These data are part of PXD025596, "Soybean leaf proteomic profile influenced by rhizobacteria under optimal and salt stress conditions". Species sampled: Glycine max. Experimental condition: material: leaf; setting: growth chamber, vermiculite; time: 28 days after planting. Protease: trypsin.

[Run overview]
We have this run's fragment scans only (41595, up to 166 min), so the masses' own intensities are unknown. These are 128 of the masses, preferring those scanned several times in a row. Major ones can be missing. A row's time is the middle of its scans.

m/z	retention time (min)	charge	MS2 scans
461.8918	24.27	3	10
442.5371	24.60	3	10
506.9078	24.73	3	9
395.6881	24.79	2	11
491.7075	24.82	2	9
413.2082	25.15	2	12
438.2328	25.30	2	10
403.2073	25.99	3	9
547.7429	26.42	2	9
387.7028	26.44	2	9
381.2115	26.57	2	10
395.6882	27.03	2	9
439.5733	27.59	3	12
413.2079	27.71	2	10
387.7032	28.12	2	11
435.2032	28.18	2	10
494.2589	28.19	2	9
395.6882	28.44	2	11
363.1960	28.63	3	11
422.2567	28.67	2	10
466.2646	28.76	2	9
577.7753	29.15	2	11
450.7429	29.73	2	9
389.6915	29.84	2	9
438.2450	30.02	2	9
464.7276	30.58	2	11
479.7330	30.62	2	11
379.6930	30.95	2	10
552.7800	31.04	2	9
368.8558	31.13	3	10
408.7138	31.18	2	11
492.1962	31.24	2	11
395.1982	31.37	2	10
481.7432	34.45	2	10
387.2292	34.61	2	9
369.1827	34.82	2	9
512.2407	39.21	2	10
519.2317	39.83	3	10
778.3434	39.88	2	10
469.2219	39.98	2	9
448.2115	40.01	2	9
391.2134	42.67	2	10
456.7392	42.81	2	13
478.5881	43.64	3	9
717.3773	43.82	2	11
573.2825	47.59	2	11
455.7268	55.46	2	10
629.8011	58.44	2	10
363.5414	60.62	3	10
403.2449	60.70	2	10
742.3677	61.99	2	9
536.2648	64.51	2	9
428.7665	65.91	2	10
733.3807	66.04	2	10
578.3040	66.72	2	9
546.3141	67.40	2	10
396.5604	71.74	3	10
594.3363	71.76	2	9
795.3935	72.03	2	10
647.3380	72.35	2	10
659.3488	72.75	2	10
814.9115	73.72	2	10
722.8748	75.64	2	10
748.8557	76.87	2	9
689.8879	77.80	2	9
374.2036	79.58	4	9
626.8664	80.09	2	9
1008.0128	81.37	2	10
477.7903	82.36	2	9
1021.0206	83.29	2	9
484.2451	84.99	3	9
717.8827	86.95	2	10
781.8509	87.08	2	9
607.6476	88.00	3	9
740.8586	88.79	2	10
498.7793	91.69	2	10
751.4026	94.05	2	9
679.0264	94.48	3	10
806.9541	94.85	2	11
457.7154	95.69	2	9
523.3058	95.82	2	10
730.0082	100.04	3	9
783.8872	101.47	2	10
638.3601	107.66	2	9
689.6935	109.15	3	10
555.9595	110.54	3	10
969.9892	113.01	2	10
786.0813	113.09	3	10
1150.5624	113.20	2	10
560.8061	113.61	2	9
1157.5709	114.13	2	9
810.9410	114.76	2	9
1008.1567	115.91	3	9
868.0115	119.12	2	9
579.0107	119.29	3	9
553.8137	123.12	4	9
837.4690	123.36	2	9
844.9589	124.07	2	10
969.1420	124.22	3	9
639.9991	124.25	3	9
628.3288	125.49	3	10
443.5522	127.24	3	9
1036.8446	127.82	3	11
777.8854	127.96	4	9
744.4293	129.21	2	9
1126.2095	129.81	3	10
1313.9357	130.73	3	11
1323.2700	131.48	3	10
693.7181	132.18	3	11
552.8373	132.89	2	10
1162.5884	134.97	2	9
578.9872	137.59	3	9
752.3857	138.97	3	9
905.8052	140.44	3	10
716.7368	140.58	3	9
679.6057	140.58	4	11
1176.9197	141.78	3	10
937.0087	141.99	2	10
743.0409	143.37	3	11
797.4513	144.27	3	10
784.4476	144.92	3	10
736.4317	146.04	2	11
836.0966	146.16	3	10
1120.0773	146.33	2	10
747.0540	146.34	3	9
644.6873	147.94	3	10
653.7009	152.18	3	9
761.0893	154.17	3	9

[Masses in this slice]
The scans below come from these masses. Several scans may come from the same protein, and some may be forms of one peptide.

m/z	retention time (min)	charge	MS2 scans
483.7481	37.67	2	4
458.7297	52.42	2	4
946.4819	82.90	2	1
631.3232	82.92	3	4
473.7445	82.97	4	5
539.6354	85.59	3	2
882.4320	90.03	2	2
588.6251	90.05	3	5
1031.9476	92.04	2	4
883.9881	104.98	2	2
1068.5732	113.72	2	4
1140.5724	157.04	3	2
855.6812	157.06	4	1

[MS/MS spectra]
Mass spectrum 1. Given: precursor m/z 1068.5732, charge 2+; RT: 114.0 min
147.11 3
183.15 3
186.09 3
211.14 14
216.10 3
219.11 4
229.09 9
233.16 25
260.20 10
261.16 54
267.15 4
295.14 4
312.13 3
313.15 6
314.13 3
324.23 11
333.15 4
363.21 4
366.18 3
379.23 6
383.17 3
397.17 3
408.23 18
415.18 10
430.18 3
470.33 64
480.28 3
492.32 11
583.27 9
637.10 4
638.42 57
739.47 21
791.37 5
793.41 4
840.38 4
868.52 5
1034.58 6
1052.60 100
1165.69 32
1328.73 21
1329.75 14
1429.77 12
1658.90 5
Ion assignments: [(147.11, "y1"), (260.20, "y2"), (470.33, "y4"), (638.42, "y6"), (739.47, "y7"), (868.52, "y8"), (1052.60, "y10"), (1165.69, "y11"), (1328.73, "y12"), (1429.77, "y13"), (261.16, "b2"), (408.23, "b3"), (1034.58, "y10-H2O"), (791.37, "b7-NH3"), (233.16, "a2"), (183.15, "internal LP-CO"), (186.09, "internal AN"), (211.14, "internal LP"), (216.10, "internal NT"), (219.11, "internal FA"), (229.09, "internal NN"), (267.15, "internal FF-CO"), (295.14, "internal FF"), (314.13, "internal PSE"), (324.23, "internal PLL"), (333.15, "internal FAN"), (379.23, "internal PAPL"), (415.18, "internal PSET"), (492.32, "internal PAPLL"), (583.27, "internal PSETPA")]
Putative peptide: IFFANNTYLPSETPAPLLK (prob. 0.99)
Source protein: Linoleate 9S-lipoxygenase-4 (LOX1.5, P38417)

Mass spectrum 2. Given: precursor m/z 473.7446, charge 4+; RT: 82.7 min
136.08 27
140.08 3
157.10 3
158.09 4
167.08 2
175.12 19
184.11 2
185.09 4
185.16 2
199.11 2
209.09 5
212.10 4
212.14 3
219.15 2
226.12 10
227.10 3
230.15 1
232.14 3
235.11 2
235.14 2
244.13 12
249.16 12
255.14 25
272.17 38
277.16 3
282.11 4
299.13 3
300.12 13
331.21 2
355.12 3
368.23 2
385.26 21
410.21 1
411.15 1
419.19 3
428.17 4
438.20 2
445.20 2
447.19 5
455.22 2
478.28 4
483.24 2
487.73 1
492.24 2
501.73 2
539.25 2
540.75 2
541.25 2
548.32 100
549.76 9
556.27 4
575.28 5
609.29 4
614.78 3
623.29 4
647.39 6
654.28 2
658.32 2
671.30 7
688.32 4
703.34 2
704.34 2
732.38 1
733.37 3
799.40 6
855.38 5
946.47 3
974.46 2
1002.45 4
Ion assignments: [(175.12, "y1"), (272.17, "y2"), (385.26, "y3"), (548.32, "y4"), (647.39, "y5"), (244.13, "b2"), (455.22, "b4"), (671.30, "b6"), (799.40, "b7"), (492.24, "b9++"), (549.76, "b10++"), (623.29, "b11++"), (158.09, "y1-NH3"), (255.14, "y2-NH3"), (368.23, "y3-NH3"), (226.12, "b2-H2O"), (227.10, "b2-NH3"), (438.20, "b4-NH3"), (654.28, "b6-NH3"), (483.24, "b9-H2O++"), (540.75, "b10-H2O++"), (157.10, "internal PS-CO"), (167.08, "internal PS-H2O"), (184.11, "internal PN-CO"), (185.09, "internal PS"), (212.10, "internal PN"), (249.16, "internal YL-CO"), (277.16, "internal YL"), (282.11, "internal PSD-H2O"), (299.13, "internal PNS"), (300.12, "internal PSD"), (447.19, "internal PSDF"), (556.27, "internal PNSEK"), (136.08, "Y immonium"), (541.25, "b10-H2O++ iso1")]
Putative peptide: KDPNSEKPSDFVYLPR (prob. 0.99)
Source protein: Linoleate 9S-lipoxygenase-4 (LOX1.5, P38417)

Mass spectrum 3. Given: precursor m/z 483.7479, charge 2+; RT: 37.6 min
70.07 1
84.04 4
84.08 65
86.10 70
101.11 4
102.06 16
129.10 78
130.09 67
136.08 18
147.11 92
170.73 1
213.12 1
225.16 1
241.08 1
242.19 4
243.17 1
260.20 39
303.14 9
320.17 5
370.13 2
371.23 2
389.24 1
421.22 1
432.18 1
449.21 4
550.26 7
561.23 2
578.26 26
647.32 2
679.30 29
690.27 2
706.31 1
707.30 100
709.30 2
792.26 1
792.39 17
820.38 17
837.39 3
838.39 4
Ion assignments: [(147.11, "y1"), (260.20, "y2"), (389.24, "y3"), (647.32, "y5"), (320.17, "b2"), (449.21, "b3"), (578.26, "b4"), (707.30, "b5"), (820.38, "b6"), (129.10, "y1-H2O"), (130.09, "y1-NH3"), (242.19, "y2-H2O"), (243.17, "y2-NH3"), (371.23, "y3-H2O"), (303.14, "b2-NH3"), (432.18, "b3-NH3"), (561.23, "b4-NH3"), (690.27, "b5-NH3"), (421.22, "a3"), (550.26, "a4"), (679.30, "a5"), (792.39, "a6"), (84.04, "E-H2O immonium"), (84.08, "K-NH3 immonium"), (86.10, "L/I immonium"), (101.11, "K immonium"), (102.06, "E immonium"), (136.08, "Y immonium")]
Putative peptide: YREEELK (prob. 0.99)
Source protein: Linoleate 9S-lipoxygenase-4 (LOX1.5, P38417) (or a close relative)

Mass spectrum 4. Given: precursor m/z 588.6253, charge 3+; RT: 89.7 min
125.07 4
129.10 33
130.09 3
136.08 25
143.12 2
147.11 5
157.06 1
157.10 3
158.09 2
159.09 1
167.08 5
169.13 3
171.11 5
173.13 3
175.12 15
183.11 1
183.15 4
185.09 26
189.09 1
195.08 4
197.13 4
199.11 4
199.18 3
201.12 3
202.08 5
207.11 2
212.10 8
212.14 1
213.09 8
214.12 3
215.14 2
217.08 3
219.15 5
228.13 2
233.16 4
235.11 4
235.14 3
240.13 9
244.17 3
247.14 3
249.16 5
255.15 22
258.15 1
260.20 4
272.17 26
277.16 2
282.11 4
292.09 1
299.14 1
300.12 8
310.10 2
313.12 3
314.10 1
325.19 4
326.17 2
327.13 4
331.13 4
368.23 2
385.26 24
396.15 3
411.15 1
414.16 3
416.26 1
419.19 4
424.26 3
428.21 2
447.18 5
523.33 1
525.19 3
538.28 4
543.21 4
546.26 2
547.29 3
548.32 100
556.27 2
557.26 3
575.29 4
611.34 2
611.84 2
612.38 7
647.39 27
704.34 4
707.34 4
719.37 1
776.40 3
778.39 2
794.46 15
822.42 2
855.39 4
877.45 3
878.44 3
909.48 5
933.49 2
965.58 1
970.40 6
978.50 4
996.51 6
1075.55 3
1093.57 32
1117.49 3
Relative to scan 2, this peptide measures about 128.10 Da lighter. Recurring here: scan 2's y1, y2, y3, y4 and y5. Moved by the same mass: scan 2's b4 to 327.13 (b3 here), b6 to 543.21 (b5 here).
Ion assignments: [(175.12, "y1"), (272.17, "y2"), (385.26, "y3"), (548.32, "y4"), (647.39, "y5"), (794.46, "y6"), (909.48, "y7"), (996.51, "y8"), (1093.57, "y9"), (547.29, "y9++"), (611.34, "y10++"), (719.37, "y12++"), (213.09, "b2"), (327.13, "b3"), (414.16, "b4"), (543.21, "b5"), (855.39, "b8"), (970.40, "b9"), (1117.49, "b10"), (158.09, "y1-NH3"), (255.15, "y2-NH3"), (368.23, "y3-NH3"), (978.50, "y8-H2O"), (1075.55, "y9-H2O"), (538.28, "y9-H2O++"), (195.08, "b2-H2O"), (310.10, "b3-NH3"), (396.15, "b4-H2O"), (525.19, "b5-H2O"), (419.19, "b8-H2O++"), (185.09, "a2"), (299.14, "a3"), (189.09, "internal SE-CO"), (202.08, "internal NS"), (212.10, "internal PN"), (217.08, "internal SE"), (219.15, "internal FV-CO"), (240.13, "internal EK-H2O"), (247.14, "internal FV"), (249.16, "internal YL-CO"), (258.15, "internal EK"), (277.16, "internal YL"), (282.11, "internal PSD-H2O"), (300.12, "internal PSD"), (313.12, "internal NSE-H2O"), (331.13, "internal NSE"), (428.21, "internal KPSD"), (546.26, "internal PSDFV"), (556.27, "internal PNSEK"), (136.08, "Y immonium"), (611.84, "y10++ iso1")]
Putative peptide: DPNSEKPSDFVYLPR (prob. 0.99)
Source protein: Linoleate 9S-lipoxygenase-4 (LOX1.5, P38417)

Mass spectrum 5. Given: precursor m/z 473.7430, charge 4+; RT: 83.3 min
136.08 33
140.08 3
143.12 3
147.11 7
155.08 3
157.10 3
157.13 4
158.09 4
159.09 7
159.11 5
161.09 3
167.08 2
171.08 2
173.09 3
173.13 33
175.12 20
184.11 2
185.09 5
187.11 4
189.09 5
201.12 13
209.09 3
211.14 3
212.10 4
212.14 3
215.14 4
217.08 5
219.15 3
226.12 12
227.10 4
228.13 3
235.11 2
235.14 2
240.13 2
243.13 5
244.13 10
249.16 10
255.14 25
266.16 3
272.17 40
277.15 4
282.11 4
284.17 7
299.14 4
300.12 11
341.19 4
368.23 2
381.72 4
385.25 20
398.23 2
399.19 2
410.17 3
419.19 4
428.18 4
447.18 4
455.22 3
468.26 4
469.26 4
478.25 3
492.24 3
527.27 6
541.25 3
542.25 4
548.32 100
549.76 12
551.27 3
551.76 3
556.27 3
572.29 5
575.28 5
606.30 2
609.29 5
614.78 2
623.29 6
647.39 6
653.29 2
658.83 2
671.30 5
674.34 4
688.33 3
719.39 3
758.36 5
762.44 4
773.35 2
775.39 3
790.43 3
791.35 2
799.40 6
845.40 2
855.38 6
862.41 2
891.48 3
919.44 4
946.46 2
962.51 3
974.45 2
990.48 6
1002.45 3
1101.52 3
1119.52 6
Same precursor as scan 2. Recurring here: that scan's b9++, b10++, b11++, y1, y2, y3, y4 and y5.
Ion assignments: [(175.12, "y1"), (272.17, "y2"), (385.25, "y3"), (548.32, "y4"), (647.39, "y5"), (244.13, "b2"), (455.22, "b4"), (542.25, "b5"), (671.30, "b6"), (799.40, "b7"), (492.24, "b9++"), (549.76, "b10++"), (623.29, "b11++"), (158.09, "y1-NH3"), (255.14, "y2-NH3"), (368.23, "y3-NH3"), (226.12, "b2-H2O"), (227.10, "b2-NH3"), (653.29, "b6-H2O"), (541.25, "b10-NH3++"), (157.10, "internal PS-CO"), (167.08, "internal PS-H2O"), (184.11, "internal PN-CO"), (185.09, "internal PS"), (189.09, "internal SE-CO"), (211.14, "internal LP"), (212.10, "internal PN"), (217.08, "internal SE"), (249.16, "internal YL-CO"), (277.15, "internal YL"), (282.11, "internal PSD-H2O"), (299.14, "internal PNS"), (300.12, "internal PSD"), (428.18, "internal PNSE"), (447.18, "internal PSDF"), (556.27, "internal PNSEK"), (136.08, "Y immonium")]
Putative peptide: KDPNSEKPSDFVYLPR (prob. 0.99)
Source protein: Linoleate 9S-lipoxygenase-4 (LOX1.5, P38417)
Probably co-isolated: VSIEAGSTFGWHK (3+), giving y1 147.11, b2 187.11, y2 284.17, y4 527.27, y5 674.34, y6 775.39, y8 919.44, y9 990.48, y10 1119.52

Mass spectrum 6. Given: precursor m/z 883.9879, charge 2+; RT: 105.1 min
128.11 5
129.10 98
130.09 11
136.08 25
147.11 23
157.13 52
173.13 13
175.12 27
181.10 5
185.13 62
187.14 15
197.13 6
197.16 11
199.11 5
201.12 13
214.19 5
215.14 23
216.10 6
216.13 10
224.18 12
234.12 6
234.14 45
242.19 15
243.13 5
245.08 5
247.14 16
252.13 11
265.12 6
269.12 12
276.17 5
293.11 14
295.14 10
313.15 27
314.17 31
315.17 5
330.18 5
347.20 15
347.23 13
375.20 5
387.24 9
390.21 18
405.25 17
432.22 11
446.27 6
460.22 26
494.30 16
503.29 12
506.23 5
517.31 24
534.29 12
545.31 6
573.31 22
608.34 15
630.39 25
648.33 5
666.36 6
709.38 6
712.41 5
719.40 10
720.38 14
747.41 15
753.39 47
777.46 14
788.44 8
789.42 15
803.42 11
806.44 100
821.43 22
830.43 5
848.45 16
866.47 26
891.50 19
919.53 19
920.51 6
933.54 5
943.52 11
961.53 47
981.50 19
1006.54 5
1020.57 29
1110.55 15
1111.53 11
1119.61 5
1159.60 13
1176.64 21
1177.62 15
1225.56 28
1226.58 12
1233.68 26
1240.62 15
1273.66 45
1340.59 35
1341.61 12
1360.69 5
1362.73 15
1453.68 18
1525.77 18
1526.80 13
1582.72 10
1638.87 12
Ion assignments: [(147.11, "y1"), (234.14, "y2"), (347.23, "y3"), (494.30, "y4"), (608.34, "y5"), (709.38, "y6"), (806.44, "y7"), (919.53, "y8"), (1020.57, "y9"), (1233.68, "y12"), (1362.73, "y13"), (1525.77, "y14"), (1638.87, "y15"), (242.19, "b2"), (405.25, "b3"), (534.29, "b4"), (648.33, "b6"), (747.41, "b7"), (848.45, "b8"), (961.53, "b9"), (1273.66, "b12"), (129.10, "y1-H2O"), (130.09, "y1-NH3"), (216.13, "y2-H2O"), (788.44, "y7-H2O"), (789.42, "y7-NH3"), (224.18, "b2-H2O"), (387.24, "b3-H2O"), (573.31, "b5-H2O"), (830.43, "b8-H2O"), (943.52, "b9-H2O"), (214.19, "a2"), (719.40, "a7"), (933.54, "a9"), (295.14, "internal PTN-H2O"), (313.15, "internal PTN"), (315.17, "internal GGVT"), (375.20, "internal NFL"), (460.22, "internal PTNF"), (136.08, "Y immonium")]
Putative peptide: KLYEGGVTLPTNFLSK (prob. 0.99)
Source protein: Linoleate 9S-lipoxygenase-4 (LOX1.5, P38417)

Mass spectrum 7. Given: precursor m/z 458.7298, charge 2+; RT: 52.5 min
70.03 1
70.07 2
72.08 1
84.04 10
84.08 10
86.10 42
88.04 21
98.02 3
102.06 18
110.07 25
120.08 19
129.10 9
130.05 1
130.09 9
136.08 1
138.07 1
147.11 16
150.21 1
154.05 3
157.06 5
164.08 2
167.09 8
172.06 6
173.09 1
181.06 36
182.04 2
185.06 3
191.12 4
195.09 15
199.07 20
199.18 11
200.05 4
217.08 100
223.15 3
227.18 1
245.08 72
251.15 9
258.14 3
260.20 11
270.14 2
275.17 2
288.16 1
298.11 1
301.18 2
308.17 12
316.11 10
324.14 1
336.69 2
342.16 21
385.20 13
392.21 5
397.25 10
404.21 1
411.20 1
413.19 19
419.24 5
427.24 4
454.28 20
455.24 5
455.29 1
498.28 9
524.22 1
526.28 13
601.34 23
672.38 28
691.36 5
Ion assignments: [(147.11, "y1"), (260.20, "y2"), (397.25, "y3"), (454.28, "y4"), (601.34, "y5"), (301.18, "y5++"), (672.38, "y6"), (336.69, "y6++"), (245.08, "b2"), (316.11, "b3"), (129.10, "y1-H2O"), (130.09, "y1-NH3"), (392.21, "y7-H2O++"), (298.11, "b3-H2O"), (88.04, "a1"), (217.08, "a2"), (167.09, "internal GH-CO"), (195.09, "internal GH"), (223.15, "internal HL-CO"), (251.15, "internal HL"), (308.17, "internal GHL"), (342.16, "internal FGH"), (413.19, "internal AFGH"), (455.24, "internal FGHL"), (84.04, "E-H2O immonium"), (84.08, "K-NH3 immonium"), (86.10, "L/I immonium"), (102.06, "E immonium"), (110.07, "H immonium"), (120.08, "F immonium")]
Putative peptide: DEAFGHLK (prob. 0.99)
Source protein: Linoleate 9S-lipoxygenase-4 (LOX1.5, P38417) (or a close relative)

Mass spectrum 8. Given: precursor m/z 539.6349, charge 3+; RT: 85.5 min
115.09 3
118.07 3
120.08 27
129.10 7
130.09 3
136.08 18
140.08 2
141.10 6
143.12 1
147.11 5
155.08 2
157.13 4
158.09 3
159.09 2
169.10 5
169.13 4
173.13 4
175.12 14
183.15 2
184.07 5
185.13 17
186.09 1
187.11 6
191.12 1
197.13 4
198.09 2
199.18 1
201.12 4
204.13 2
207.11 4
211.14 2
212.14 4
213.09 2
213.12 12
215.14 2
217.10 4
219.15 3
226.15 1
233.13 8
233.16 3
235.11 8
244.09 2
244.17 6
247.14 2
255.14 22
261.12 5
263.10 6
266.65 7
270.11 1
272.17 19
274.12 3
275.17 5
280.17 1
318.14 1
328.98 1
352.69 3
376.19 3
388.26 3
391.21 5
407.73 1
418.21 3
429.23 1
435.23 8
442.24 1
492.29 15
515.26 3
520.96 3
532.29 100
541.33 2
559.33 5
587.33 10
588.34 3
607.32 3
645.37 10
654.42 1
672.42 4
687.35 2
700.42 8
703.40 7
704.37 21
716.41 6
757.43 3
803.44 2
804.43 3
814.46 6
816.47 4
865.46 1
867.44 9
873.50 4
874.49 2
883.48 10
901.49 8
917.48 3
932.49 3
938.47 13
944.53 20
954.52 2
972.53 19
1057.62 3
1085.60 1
Ion assignments: [(175.12, "y1"), (272.17, "y2"), (435.23, "y3"), (532.29, "y4"), (266.65, "y4++"), (645.37, "y5"), (716.41, "y6"), (803.44, "y7"), (917.48, "y9"), (235.11, "b2"), (391.21, "b3"), (587.33, "b5"), (700.42, "b6"), (757.43, "b7"), (814.46, "b8"), (407.73, "b8++"), (901.49, "b9"), (972.53, "b10"), (1085.60, "b11"), (158.09, "y1-NH3"), (255.14, "y2-NH3"), (418.21, "y3-NH3"), (515.26, "y4-NH3"), (217.10, "b2-H2O"), (883.48, "b9-H2O"), (442.24, "b9-H2O++"), (954.52, "b10-H2O"), (207.11, "a2"), (559.33, "a5"), (672.42, "a6"), (873.50, "a9"), (944.53, "a10"), (1057.62, "a11"), (157.13, "internal AL-CO"), (169.13, "internal PV-CO"), (183.15, "internal LP-CO"), (185.13, "internal AL"), (197.13, "internal PV"), (211.14, "internal LP"), (233.13, "internal PY-CO"), (261.12, "internal PY"), (136.08, "Y immonium")]
Putative peptide: YARPVLGGSALPYPR (prob. 0.99)
Source protein: Linoleate 9S-lipoxygenase-4 (LOX1.5, P38417)

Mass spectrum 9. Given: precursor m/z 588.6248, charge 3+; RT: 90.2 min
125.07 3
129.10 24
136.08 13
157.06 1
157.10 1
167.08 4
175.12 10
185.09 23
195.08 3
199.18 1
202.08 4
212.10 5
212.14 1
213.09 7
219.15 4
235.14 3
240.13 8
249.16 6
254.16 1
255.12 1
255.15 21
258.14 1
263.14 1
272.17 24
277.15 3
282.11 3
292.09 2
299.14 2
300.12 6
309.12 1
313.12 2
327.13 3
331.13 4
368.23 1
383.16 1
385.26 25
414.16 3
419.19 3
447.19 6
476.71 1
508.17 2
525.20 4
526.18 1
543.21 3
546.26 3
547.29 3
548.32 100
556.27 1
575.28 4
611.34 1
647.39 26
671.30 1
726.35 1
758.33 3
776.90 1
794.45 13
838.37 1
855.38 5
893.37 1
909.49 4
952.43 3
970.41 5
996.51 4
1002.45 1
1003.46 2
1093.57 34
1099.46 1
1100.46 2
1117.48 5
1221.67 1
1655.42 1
Same precursor as scan 4 and at about the same time. The peaks in common include that scan's y4, y5, y6, y7, y8, y9, y9++ and y10++.
Ion assignments: [(175.12, "y1"), (272.17, "y2"), (385.26, "y3"), (548.32, "y4"), (647.39, "y5"), (794.45, "y6"), (909.49, "y7"), (996.51, "y8"), (1093.57, "y9"), (547.29, "y9++"), (1221.67, "y10"), (611.34, "y10++"), (213.09, "b2"), (327.13, "b3"), (414.16, "b4"), (543.21, "b5"), (671.30, "b6"), (855.38, "b8"), (970.41, "b9"), (1117.48, "b10"), (254.16, "y2-H2O"), (255.15, "y2-NH3"), (368.23, "y3-NH3"), (195.08, "b2-H2O"), (309.12, "b3-H2O"), (525.20, "b5-H2O"), (526.18, "b5-NH3"), (419.19, "b8-H2O++"), (1099.46, "b10-H2O"), (1100.46, "b10-NH3"), (185.09, "a2"), (299.14, "a3"), (202.08, "internal NS"), (212.10, "internal PN"), (235.14, "internal VY-CO"), (240.13, "internal EK-H2O"), (249.16, "internal YL-CO"), (258.14, "internal EK"), (263.14, "internal VY"), (277.15, "internal YL"), (282.11, "internal PSD-H2O"), (300.12, "internal PSD"), (313.12, "internal NSE-H2O"), (331.13, "internal NSE"), (447.19, "internal PSDF"), (546.26, "internal PSDFV"), (556.27, "internal PNSEK"), (136.08, "Y immonium")]
Putative peptide: DPNSEKPSDFVYLPR (prob. 0.99)
Source protein: Linoleate 9S-lipoxygenase-4 (LOX1.5, P38417)

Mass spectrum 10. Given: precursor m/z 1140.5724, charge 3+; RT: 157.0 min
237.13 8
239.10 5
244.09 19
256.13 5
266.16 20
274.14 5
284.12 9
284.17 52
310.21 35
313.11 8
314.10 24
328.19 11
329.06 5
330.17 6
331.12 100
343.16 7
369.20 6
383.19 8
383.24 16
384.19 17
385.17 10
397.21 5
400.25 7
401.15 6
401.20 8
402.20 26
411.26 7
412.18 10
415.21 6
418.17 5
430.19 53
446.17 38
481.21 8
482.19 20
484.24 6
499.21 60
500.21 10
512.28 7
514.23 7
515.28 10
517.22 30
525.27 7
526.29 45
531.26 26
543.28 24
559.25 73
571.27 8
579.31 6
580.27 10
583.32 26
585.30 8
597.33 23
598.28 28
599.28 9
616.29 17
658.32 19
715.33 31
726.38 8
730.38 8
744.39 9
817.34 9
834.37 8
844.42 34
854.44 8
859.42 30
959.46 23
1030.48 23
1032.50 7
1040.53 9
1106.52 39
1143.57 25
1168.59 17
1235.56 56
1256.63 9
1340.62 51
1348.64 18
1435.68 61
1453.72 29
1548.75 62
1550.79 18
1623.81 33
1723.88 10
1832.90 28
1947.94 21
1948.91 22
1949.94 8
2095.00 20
Ion assignments: [(284.17, "y2"), (383.24, "y3"), (512.28, "y4"), (583.32, "y5"), (730.38, "y6"), (844.42, "y7"), (959.46, "y8"), (1106.52, "y9"), (1235.56, "y10"), (1348.64, "y11"), (1435.68, "y12"), (1548.75, "y13"), (1832.90, "y16"), (1947.94, "y17"), (2095.00, "y18"), (274.14, "b3"), (402.20, "b4"), (517.22, "b5"), (616.29, "b6"), (266.16, "y2-H2O"), (256.13, "b3-H2O"), (384.19, "b4-H2O"), (385.17, "b4-NH3"), (499.21, "b5-H2O"), (500.21, "b5-NH3"), (598.28, "b6-H2O"), (310.21, "internal VLP"), (313.11, "internal SQD-H2O"), (328.19, "internal DVL"), (330.17, "internal LTD"), (331.12, "internal SQD"), (343.16, "internal QDV"), (430.19, "internal VSQD"), (526.29, "internal PVLTD"), (597.33, "internal PVLTDA")]
Putative peptide: SVSQDVLPVLTDAFDGNILSLEFDNFAEVHK (prob. 0.99)
Source protein: Linoleate 9S-lipoxygenase-4 (LOX1.5, P38417)

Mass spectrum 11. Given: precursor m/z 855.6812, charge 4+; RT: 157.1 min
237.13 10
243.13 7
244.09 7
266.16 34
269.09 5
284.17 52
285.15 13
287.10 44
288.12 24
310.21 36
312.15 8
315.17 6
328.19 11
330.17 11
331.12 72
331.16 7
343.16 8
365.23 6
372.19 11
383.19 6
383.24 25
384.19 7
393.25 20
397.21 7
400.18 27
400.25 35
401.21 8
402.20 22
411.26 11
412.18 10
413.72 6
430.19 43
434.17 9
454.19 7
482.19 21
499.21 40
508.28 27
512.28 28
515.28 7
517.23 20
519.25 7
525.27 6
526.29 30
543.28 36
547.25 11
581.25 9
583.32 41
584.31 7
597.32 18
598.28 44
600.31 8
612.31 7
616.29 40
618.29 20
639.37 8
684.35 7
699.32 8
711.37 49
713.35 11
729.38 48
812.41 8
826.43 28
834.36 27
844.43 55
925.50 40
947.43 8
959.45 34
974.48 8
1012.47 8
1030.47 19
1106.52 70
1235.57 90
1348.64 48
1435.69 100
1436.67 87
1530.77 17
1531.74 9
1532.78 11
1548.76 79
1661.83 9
The same neutral mass as scan 10, at another charge and at about the same time. The peaks in common include that scan's y5, y7, y8, y9, y10, y11, y12 and y13.
Ion assignments: [(284.17, "y2"), (383.24, "y3"), (512.28, "y4"), (583.32, "y5"), (844.43, "y7"), (959.45, "y8"), (1106.52, "y9"), (1235.57, "y10"), (618.29, "y10++"), (1348.64, "y11"), (1435.69, "y12"), (1548.76, "y13"), (1661.83, "y14"), (974.48, "y17++"), (402.20, "b4"), (517.23, "b5"), (616.29, "b6"), (729.38, "b7"), (826.43, "b8"), (925.50, "b9"), (266.16, "y2-H2O"), (365.23, "y3-H2O"), (713.35, "y6-NH3"), (413.72, "y7-H2O++"), (1530.77, "y13-H2O"), (1531.74, "y13-NH3"), (384.19, "b4-H2O"), (499.21, "b5-H2O"), (598.28, "b6-H2O"), (711.37, "b7-H2O"), (237.13, "internal VH"), (243.13, "internal LE"), (244.09, "internal QD"), (287.10, "internal DGN"), (288.12, "internal TDA"), (310.21, "internal VLP"), (312.15, "internal LTD-H2O"), (315.17, "internal VSQ"), (328.19, "internal DVL"), (330.17, "internal LTD"), (331.12, "internal SQD"), (343.16, "internal QDV"), (400.18, "internal DGNI"), (411.26, "internal PVLT"), (430.19, "internal VSQD"), (434.17, "internal FDGN"), (526.29, "internal PVLTD"), (597.32, "internal PVLTDA")]
Putative peptide: SVSQDVLPVLTDAFDGNILSLEFDNFAEVHK (prob. 0.99)
Source protein: Linoleate 9S-lipoxygenase-4 (LOX1.5, P38417)

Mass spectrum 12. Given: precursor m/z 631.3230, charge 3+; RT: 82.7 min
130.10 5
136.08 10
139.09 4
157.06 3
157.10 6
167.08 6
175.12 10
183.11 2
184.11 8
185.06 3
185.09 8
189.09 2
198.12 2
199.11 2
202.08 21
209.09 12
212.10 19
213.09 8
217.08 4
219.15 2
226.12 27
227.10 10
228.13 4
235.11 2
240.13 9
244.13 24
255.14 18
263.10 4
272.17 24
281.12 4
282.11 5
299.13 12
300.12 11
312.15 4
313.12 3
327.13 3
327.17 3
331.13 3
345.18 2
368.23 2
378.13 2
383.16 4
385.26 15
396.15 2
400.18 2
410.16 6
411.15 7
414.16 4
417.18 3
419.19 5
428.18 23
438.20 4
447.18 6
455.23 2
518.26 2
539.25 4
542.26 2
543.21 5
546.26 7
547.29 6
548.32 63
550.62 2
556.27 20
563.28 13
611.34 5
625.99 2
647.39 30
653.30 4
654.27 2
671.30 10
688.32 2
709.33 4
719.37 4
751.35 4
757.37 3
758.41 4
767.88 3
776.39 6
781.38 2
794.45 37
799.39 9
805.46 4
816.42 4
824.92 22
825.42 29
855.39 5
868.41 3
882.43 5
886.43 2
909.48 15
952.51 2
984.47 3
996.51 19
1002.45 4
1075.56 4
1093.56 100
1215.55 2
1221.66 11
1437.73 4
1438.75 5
Same neutral mass as scan 2, in a different charge state and at about the same time. The peaks in common include scan 2's b4, b6, b7, y1, y2, y3, y4 and y5.
Ion assignments: [(175.12, "y1"), (272.17, "y2"), (385.26, "y3"), (548.32, "y4"), (647.39, "y5"), (794.45, "y6"), (909.48, "y7"), (996.51, "y8"), (1093.56, "y9"), (547.29, "y9++"), (1221.66, "y10"), (611.34, "y10++"), (1437.73, "y12"), (719.37, "y12++"), (776.39, "y13++"), (824.92, "y14++"), (882.43, "y15++"), (244.13, "b2"), (455.23, "b4"), (542.26, "b5"), (671.30, "b6"), (799.39, "b7"), (255.14, "y2-NH3"), (368.23, "y3-NH3"), (1075.56, "y9-H2O"), (767.88, "y13-NH3++"), (226.12, "b2-H2O"), (227.10, "b2-NH3"), (438.20, "b4-NH3"), (654.27, "b6-NH3"), (781.38, "b7-H2O"), (157.10, "internal PS-CO"), (167.08, "internal PS-H2O"), (184.11, "internal PN-CO"), (185.09, "internal PS"), (189.09, "internal SE-CO"), (202.08, "internal NS"), (212.10, "internal PN"), (213.09, "internal DP"), (217.08, "internal SE"), (235.11, "internal DF-CO"), (263.10, "internal DF"), (281.12, "internal PNS-H2O"), (282.11, "internal PSD-H2O"), (299.13, "internal PNS"), (300.12, "internal PSD"), (313.12, "internal NSE-H2O"), (327.13, "internal DPN"), (327.17, "internal SEK-H2O"), (331.13, "internal NSE"), (345.18, "internal SEK"), (414.16, "internal DPNS"), (428.18, "internal PNSE"), (447.18, "internal PSDF"), (546.26, "internal PSDFV"), (556.27, "internal PNSEK"), (136.08, "Y immonium"), (825.42, "y14++ iso1")]
Putative peptide: KDPNSEKPSDFVYLPR (prob. 0.99)
Source protein: Linoleate 9S-lipoxygenase-4 (LOX1.5, P38417)

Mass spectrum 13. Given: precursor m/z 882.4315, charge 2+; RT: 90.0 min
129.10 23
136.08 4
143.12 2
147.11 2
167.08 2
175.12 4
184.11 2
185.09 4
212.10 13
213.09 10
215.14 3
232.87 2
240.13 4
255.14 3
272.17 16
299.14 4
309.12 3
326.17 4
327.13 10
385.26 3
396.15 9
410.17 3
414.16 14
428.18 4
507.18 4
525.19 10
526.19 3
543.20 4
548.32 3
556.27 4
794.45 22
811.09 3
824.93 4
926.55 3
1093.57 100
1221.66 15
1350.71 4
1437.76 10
Same neutral mass as scan 9, in a different charge state and at about the same time. Shared peaks include scan 9's b5, y1, y2, y3, y4, y6, y9 and y10.
Ion assignments: [(175.12, "y1"), (272.17, "y2"), (385.26, "y3"), (548.32, "y4"), (794.45, "y6"), (1093.57, "y9"), (1221.66, "y10"), (1350.71, "y11"), (213.09, "b2"), (327.13, "b3"), (414.16, "b4"), (543.20, "b5"), (255.14, "y2-NH3"), (309.12, "b3-H2O"), (396.15, "b4-H2O"), (525.19, "b5-H2O"), (185.09, "a2"), (299.14, "a3"), (184.11, "internal PN-CO"), (212.10, "internal PN"), (428.18, "internal PNSE"), (556.27, "internal PNSEK"), (136.08, "Y immonium")]
Putative peptide: DPNSEKPSDFVYLPR (prob. 0.99)
Source protein: Linoleate 9S-lipoxygenase-4 (LOX1.5, P38417)

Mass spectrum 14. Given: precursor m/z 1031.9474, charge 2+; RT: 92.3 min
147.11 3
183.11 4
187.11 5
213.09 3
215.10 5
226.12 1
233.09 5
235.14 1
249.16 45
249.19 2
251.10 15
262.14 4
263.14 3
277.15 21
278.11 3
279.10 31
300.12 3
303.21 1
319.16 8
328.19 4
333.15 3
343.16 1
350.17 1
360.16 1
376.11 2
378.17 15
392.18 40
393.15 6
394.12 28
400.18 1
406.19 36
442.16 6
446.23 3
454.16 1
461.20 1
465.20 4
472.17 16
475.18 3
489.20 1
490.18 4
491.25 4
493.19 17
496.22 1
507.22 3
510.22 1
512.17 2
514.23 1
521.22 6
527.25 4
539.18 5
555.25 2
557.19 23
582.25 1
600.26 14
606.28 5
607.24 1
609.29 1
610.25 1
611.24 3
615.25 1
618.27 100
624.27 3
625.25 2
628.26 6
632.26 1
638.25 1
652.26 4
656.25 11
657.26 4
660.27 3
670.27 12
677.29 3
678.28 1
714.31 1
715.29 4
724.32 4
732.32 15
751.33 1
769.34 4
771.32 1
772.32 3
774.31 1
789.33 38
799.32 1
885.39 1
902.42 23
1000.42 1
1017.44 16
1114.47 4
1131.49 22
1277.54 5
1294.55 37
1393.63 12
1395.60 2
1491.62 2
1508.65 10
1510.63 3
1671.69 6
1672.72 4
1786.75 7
Ion assignments: [(147.11, "y1"), (262.14, "y2"), (319.16, "y3"), (406.19, "y4"), (521.22, "y5"), (618.27, "y6"), (732.32, "y7"), (789.33, "y8"), (902.42, "y9"), (1017.44, "y10"), (1131.49, "y11"), (1294.55, "y12"), (1393.63, "y13"), (1508.65, "y14"), (1671.69, "y15"), (1786.75, "y16"), (277.15, "b2"), (392.18, "b3"), (555.25, "b4"), (670.27, "b5"), (769.34, "b6"), (600.26, "y6-H2O"), (714.31, "y7-H2O"), (715.29, "y7-NH3"), (771.32, "y8-H2O"), (772.32, "y8-NH3"), (885.39, "y9-NH3"), (1000.42, "y10-NH3"), (1114.47, "y11-NH3"), (1277.54, "y12-NH3"), (1491.62, "y14-NH3"), (652.26, "b5-H2O"), (751.33, "b6-H2O"), (249.16, "a2"), (527.25, "a4"), (187.11, "internal DV-CO"), (213.09, "internal PD"), (215.10, "internal DV"), (235.14, "internal VY-CO"), (251.10, "internal YD-CO"), (263.14, "internal VY"), (278.11, "internal YN"), (279.10, "internal YD"), (300.12, "internal PDS"), (343.16, "internal NDL"), (378.17, "internal YDV"), (394.12, "internal DYD"), (400.18, "internal NDLG"), (442.16, "internal YDY"), (472.17, "internal PDSGD"), (493.19, "internal DYDV"), (557.19, "internal YDYD")]
Putative peptide: IYDYDVYNDLGNPDSGDK (prob. 0.99)
Source protein: Linoleate 9S-lipoxygenase-4 (LOX1.5, P38417)

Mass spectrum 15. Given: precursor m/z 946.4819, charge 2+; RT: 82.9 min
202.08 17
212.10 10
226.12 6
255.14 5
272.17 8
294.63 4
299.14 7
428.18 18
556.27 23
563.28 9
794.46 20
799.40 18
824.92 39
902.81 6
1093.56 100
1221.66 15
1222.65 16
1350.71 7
The same neutral mass as scan 12, at another charge and at about the same time. The peaks in common include that scan's b7, y2, y6, y9, y10 and y14++.
Ion assignments: [(272.17, "y2"), (794.46, "y6"), (1093.56, "y9"), (1221.66, "y10"), (1350.71, "y11"), (824.92, "y14++"), (799.40, "b7"), (255.14, "y2-NH3"), (226.12, "b2-H2O"), (202.08, "internal NS"), (212.10, "internal PN"), (299.14, "internal PNS"), (428.18, "internal PNSE"), (556.27, "internal PNSEK"), (1222.65, "y10 iso1")]
Putative peptide: KDPNSEKPSDFVYLPR (prob. 0.90)
Source protein: Linoleate 9S-lipoxygenase-4 (LOX1.5, P38417)

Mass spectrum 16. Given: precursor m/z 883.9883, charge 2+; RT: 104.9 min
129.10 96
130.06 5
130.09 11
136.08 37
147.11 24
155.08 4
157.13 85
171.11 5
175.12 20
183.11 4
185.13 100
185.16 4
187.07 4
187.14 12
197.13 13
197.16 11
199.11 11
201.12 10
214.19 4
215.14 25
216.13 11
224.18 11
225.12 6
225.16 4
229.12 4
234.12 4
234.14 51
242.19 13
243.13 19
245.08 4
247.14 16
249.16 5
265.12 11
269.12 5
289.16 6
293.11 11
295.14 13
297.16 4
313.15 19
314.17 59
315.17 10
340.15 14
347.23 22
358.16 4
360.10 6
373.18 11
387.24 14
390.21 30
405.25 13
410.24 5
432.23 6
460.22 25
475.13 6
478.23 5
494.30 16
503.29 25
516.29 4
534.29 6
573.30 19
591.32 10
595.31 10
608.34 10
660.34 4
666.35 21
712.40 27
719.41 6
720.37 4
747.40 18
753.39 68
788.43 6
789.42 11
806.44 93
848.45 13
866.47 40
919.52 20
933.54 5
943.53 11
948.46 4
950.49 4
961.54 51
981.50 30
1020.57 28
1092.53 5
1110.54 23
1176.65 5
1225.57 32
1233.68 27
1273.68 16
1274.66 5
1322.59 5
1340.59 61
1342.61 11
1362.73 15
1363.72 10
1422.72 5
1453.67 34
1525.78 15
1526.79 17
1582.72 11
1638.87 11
The same precursor as scan 6 and at about the same time. The peaks in common include that scan's y5, y7, y8, y9, y12, y13, y14 and y15.
Ion assignments: [(147.11, "y1"), (234.14, "y2"), (347.23, "y3"), (494.30, "y4"), (608.34, "y5"), (806.44, "y7"), (919.52, "y8"), (1020.57, "y9"), (1176.65, "y11"), (1233.68, "y12"), (1362.73, "y13"), (1525.78, "y14"), (1638.87, "y15"), (242.19, "b2"), (405.25, "b3"), (534.29, "b4"), (591.32, "b5"), (747.40, "b7"), (848.45, "b8"), (961.54, "b9"), (1273.68, "b12"), (129.10, "y1-H2O"), (130.09, "y1-NH3"), (216.13, "y2-H2O"), (788.43, "y7-H2O"), (789.42, "y7-NH3"), (224.18, "b2-H2O"), (225.16, "b2-NH3"), (387.24, "b3-H2O"), (516.29, "b4-H2O"), (573.30, "b5-H2O"), (943.53, "b9-H2O"), (214.19, "a2"), (719.41, "a7"), (933.54, "a9"), (295.14, "internal PTN-H2O"), (313.15, "internal PTN"), (315.17, "internal GGVT"), (460.22, "internal PTNF"), (660.34, "internal PTNFLS"), (136.08, "Y immonium"), (1526.79, "y14 iso1")]
Putative peptide: KLYEGGVTLPTNFLSK (prob. 0.99)
Source protein: Linoleate 9S-lipoxygenase-4 (LOX1.5, P38417)

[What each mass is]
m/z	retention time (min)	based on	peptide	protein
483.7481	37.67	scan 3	YREEELK	LOX1.5 (or a close relative)
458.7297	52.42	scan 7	DEAFGHLK	LOX1.5 (or a close relative)
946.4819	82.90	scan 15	KDPNSEKPSDFVYLPR	LOX1.5
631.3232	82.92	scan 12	KDPNSEKPSDFVYLPR	LOX1.5
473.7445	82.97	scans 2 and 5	KDPNSEKPSDFVYLPR	LOX1.5
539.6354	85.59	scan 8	YARPVLGGSALPYPR	LOX1.5
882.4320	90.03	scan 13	DPNSEKPSDFVYLPR	LOX1.5
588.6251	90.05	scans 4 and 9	DPNSEKPSDFVYLPR	LOX1.5
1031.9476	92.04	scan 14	IYDYDVYNDLGNPDSGDK	LOX1.5
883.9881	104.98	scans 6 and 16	KLYEGGVTLPTNFLSK	LOX1.5
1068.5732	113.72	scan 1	IFFANNTYLPSETPAPLLK	LOX1.5
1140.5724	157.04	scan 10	SVSQDVLPVLTDAFDGNILSLEFDNFAEVHK	LOX1.5
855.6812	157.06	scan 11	SVSQDVLPVLTDAFDGNILSLEFDNFAEVHK	LOX1.5

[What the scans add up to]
- Scans 1, 2, 3, 4, 5, 6, 7, 8, 9, 10, 11, 12, 13, 14, 15 and 16: 9 peptides of Linoleate 9S-lipoxygenase-4 (LOX1.5, P38417). These scans cover residues 156-181, 197-229, 240-263 and 274-319 of its 853 residues. 2 of the peptides could also come from a close relative.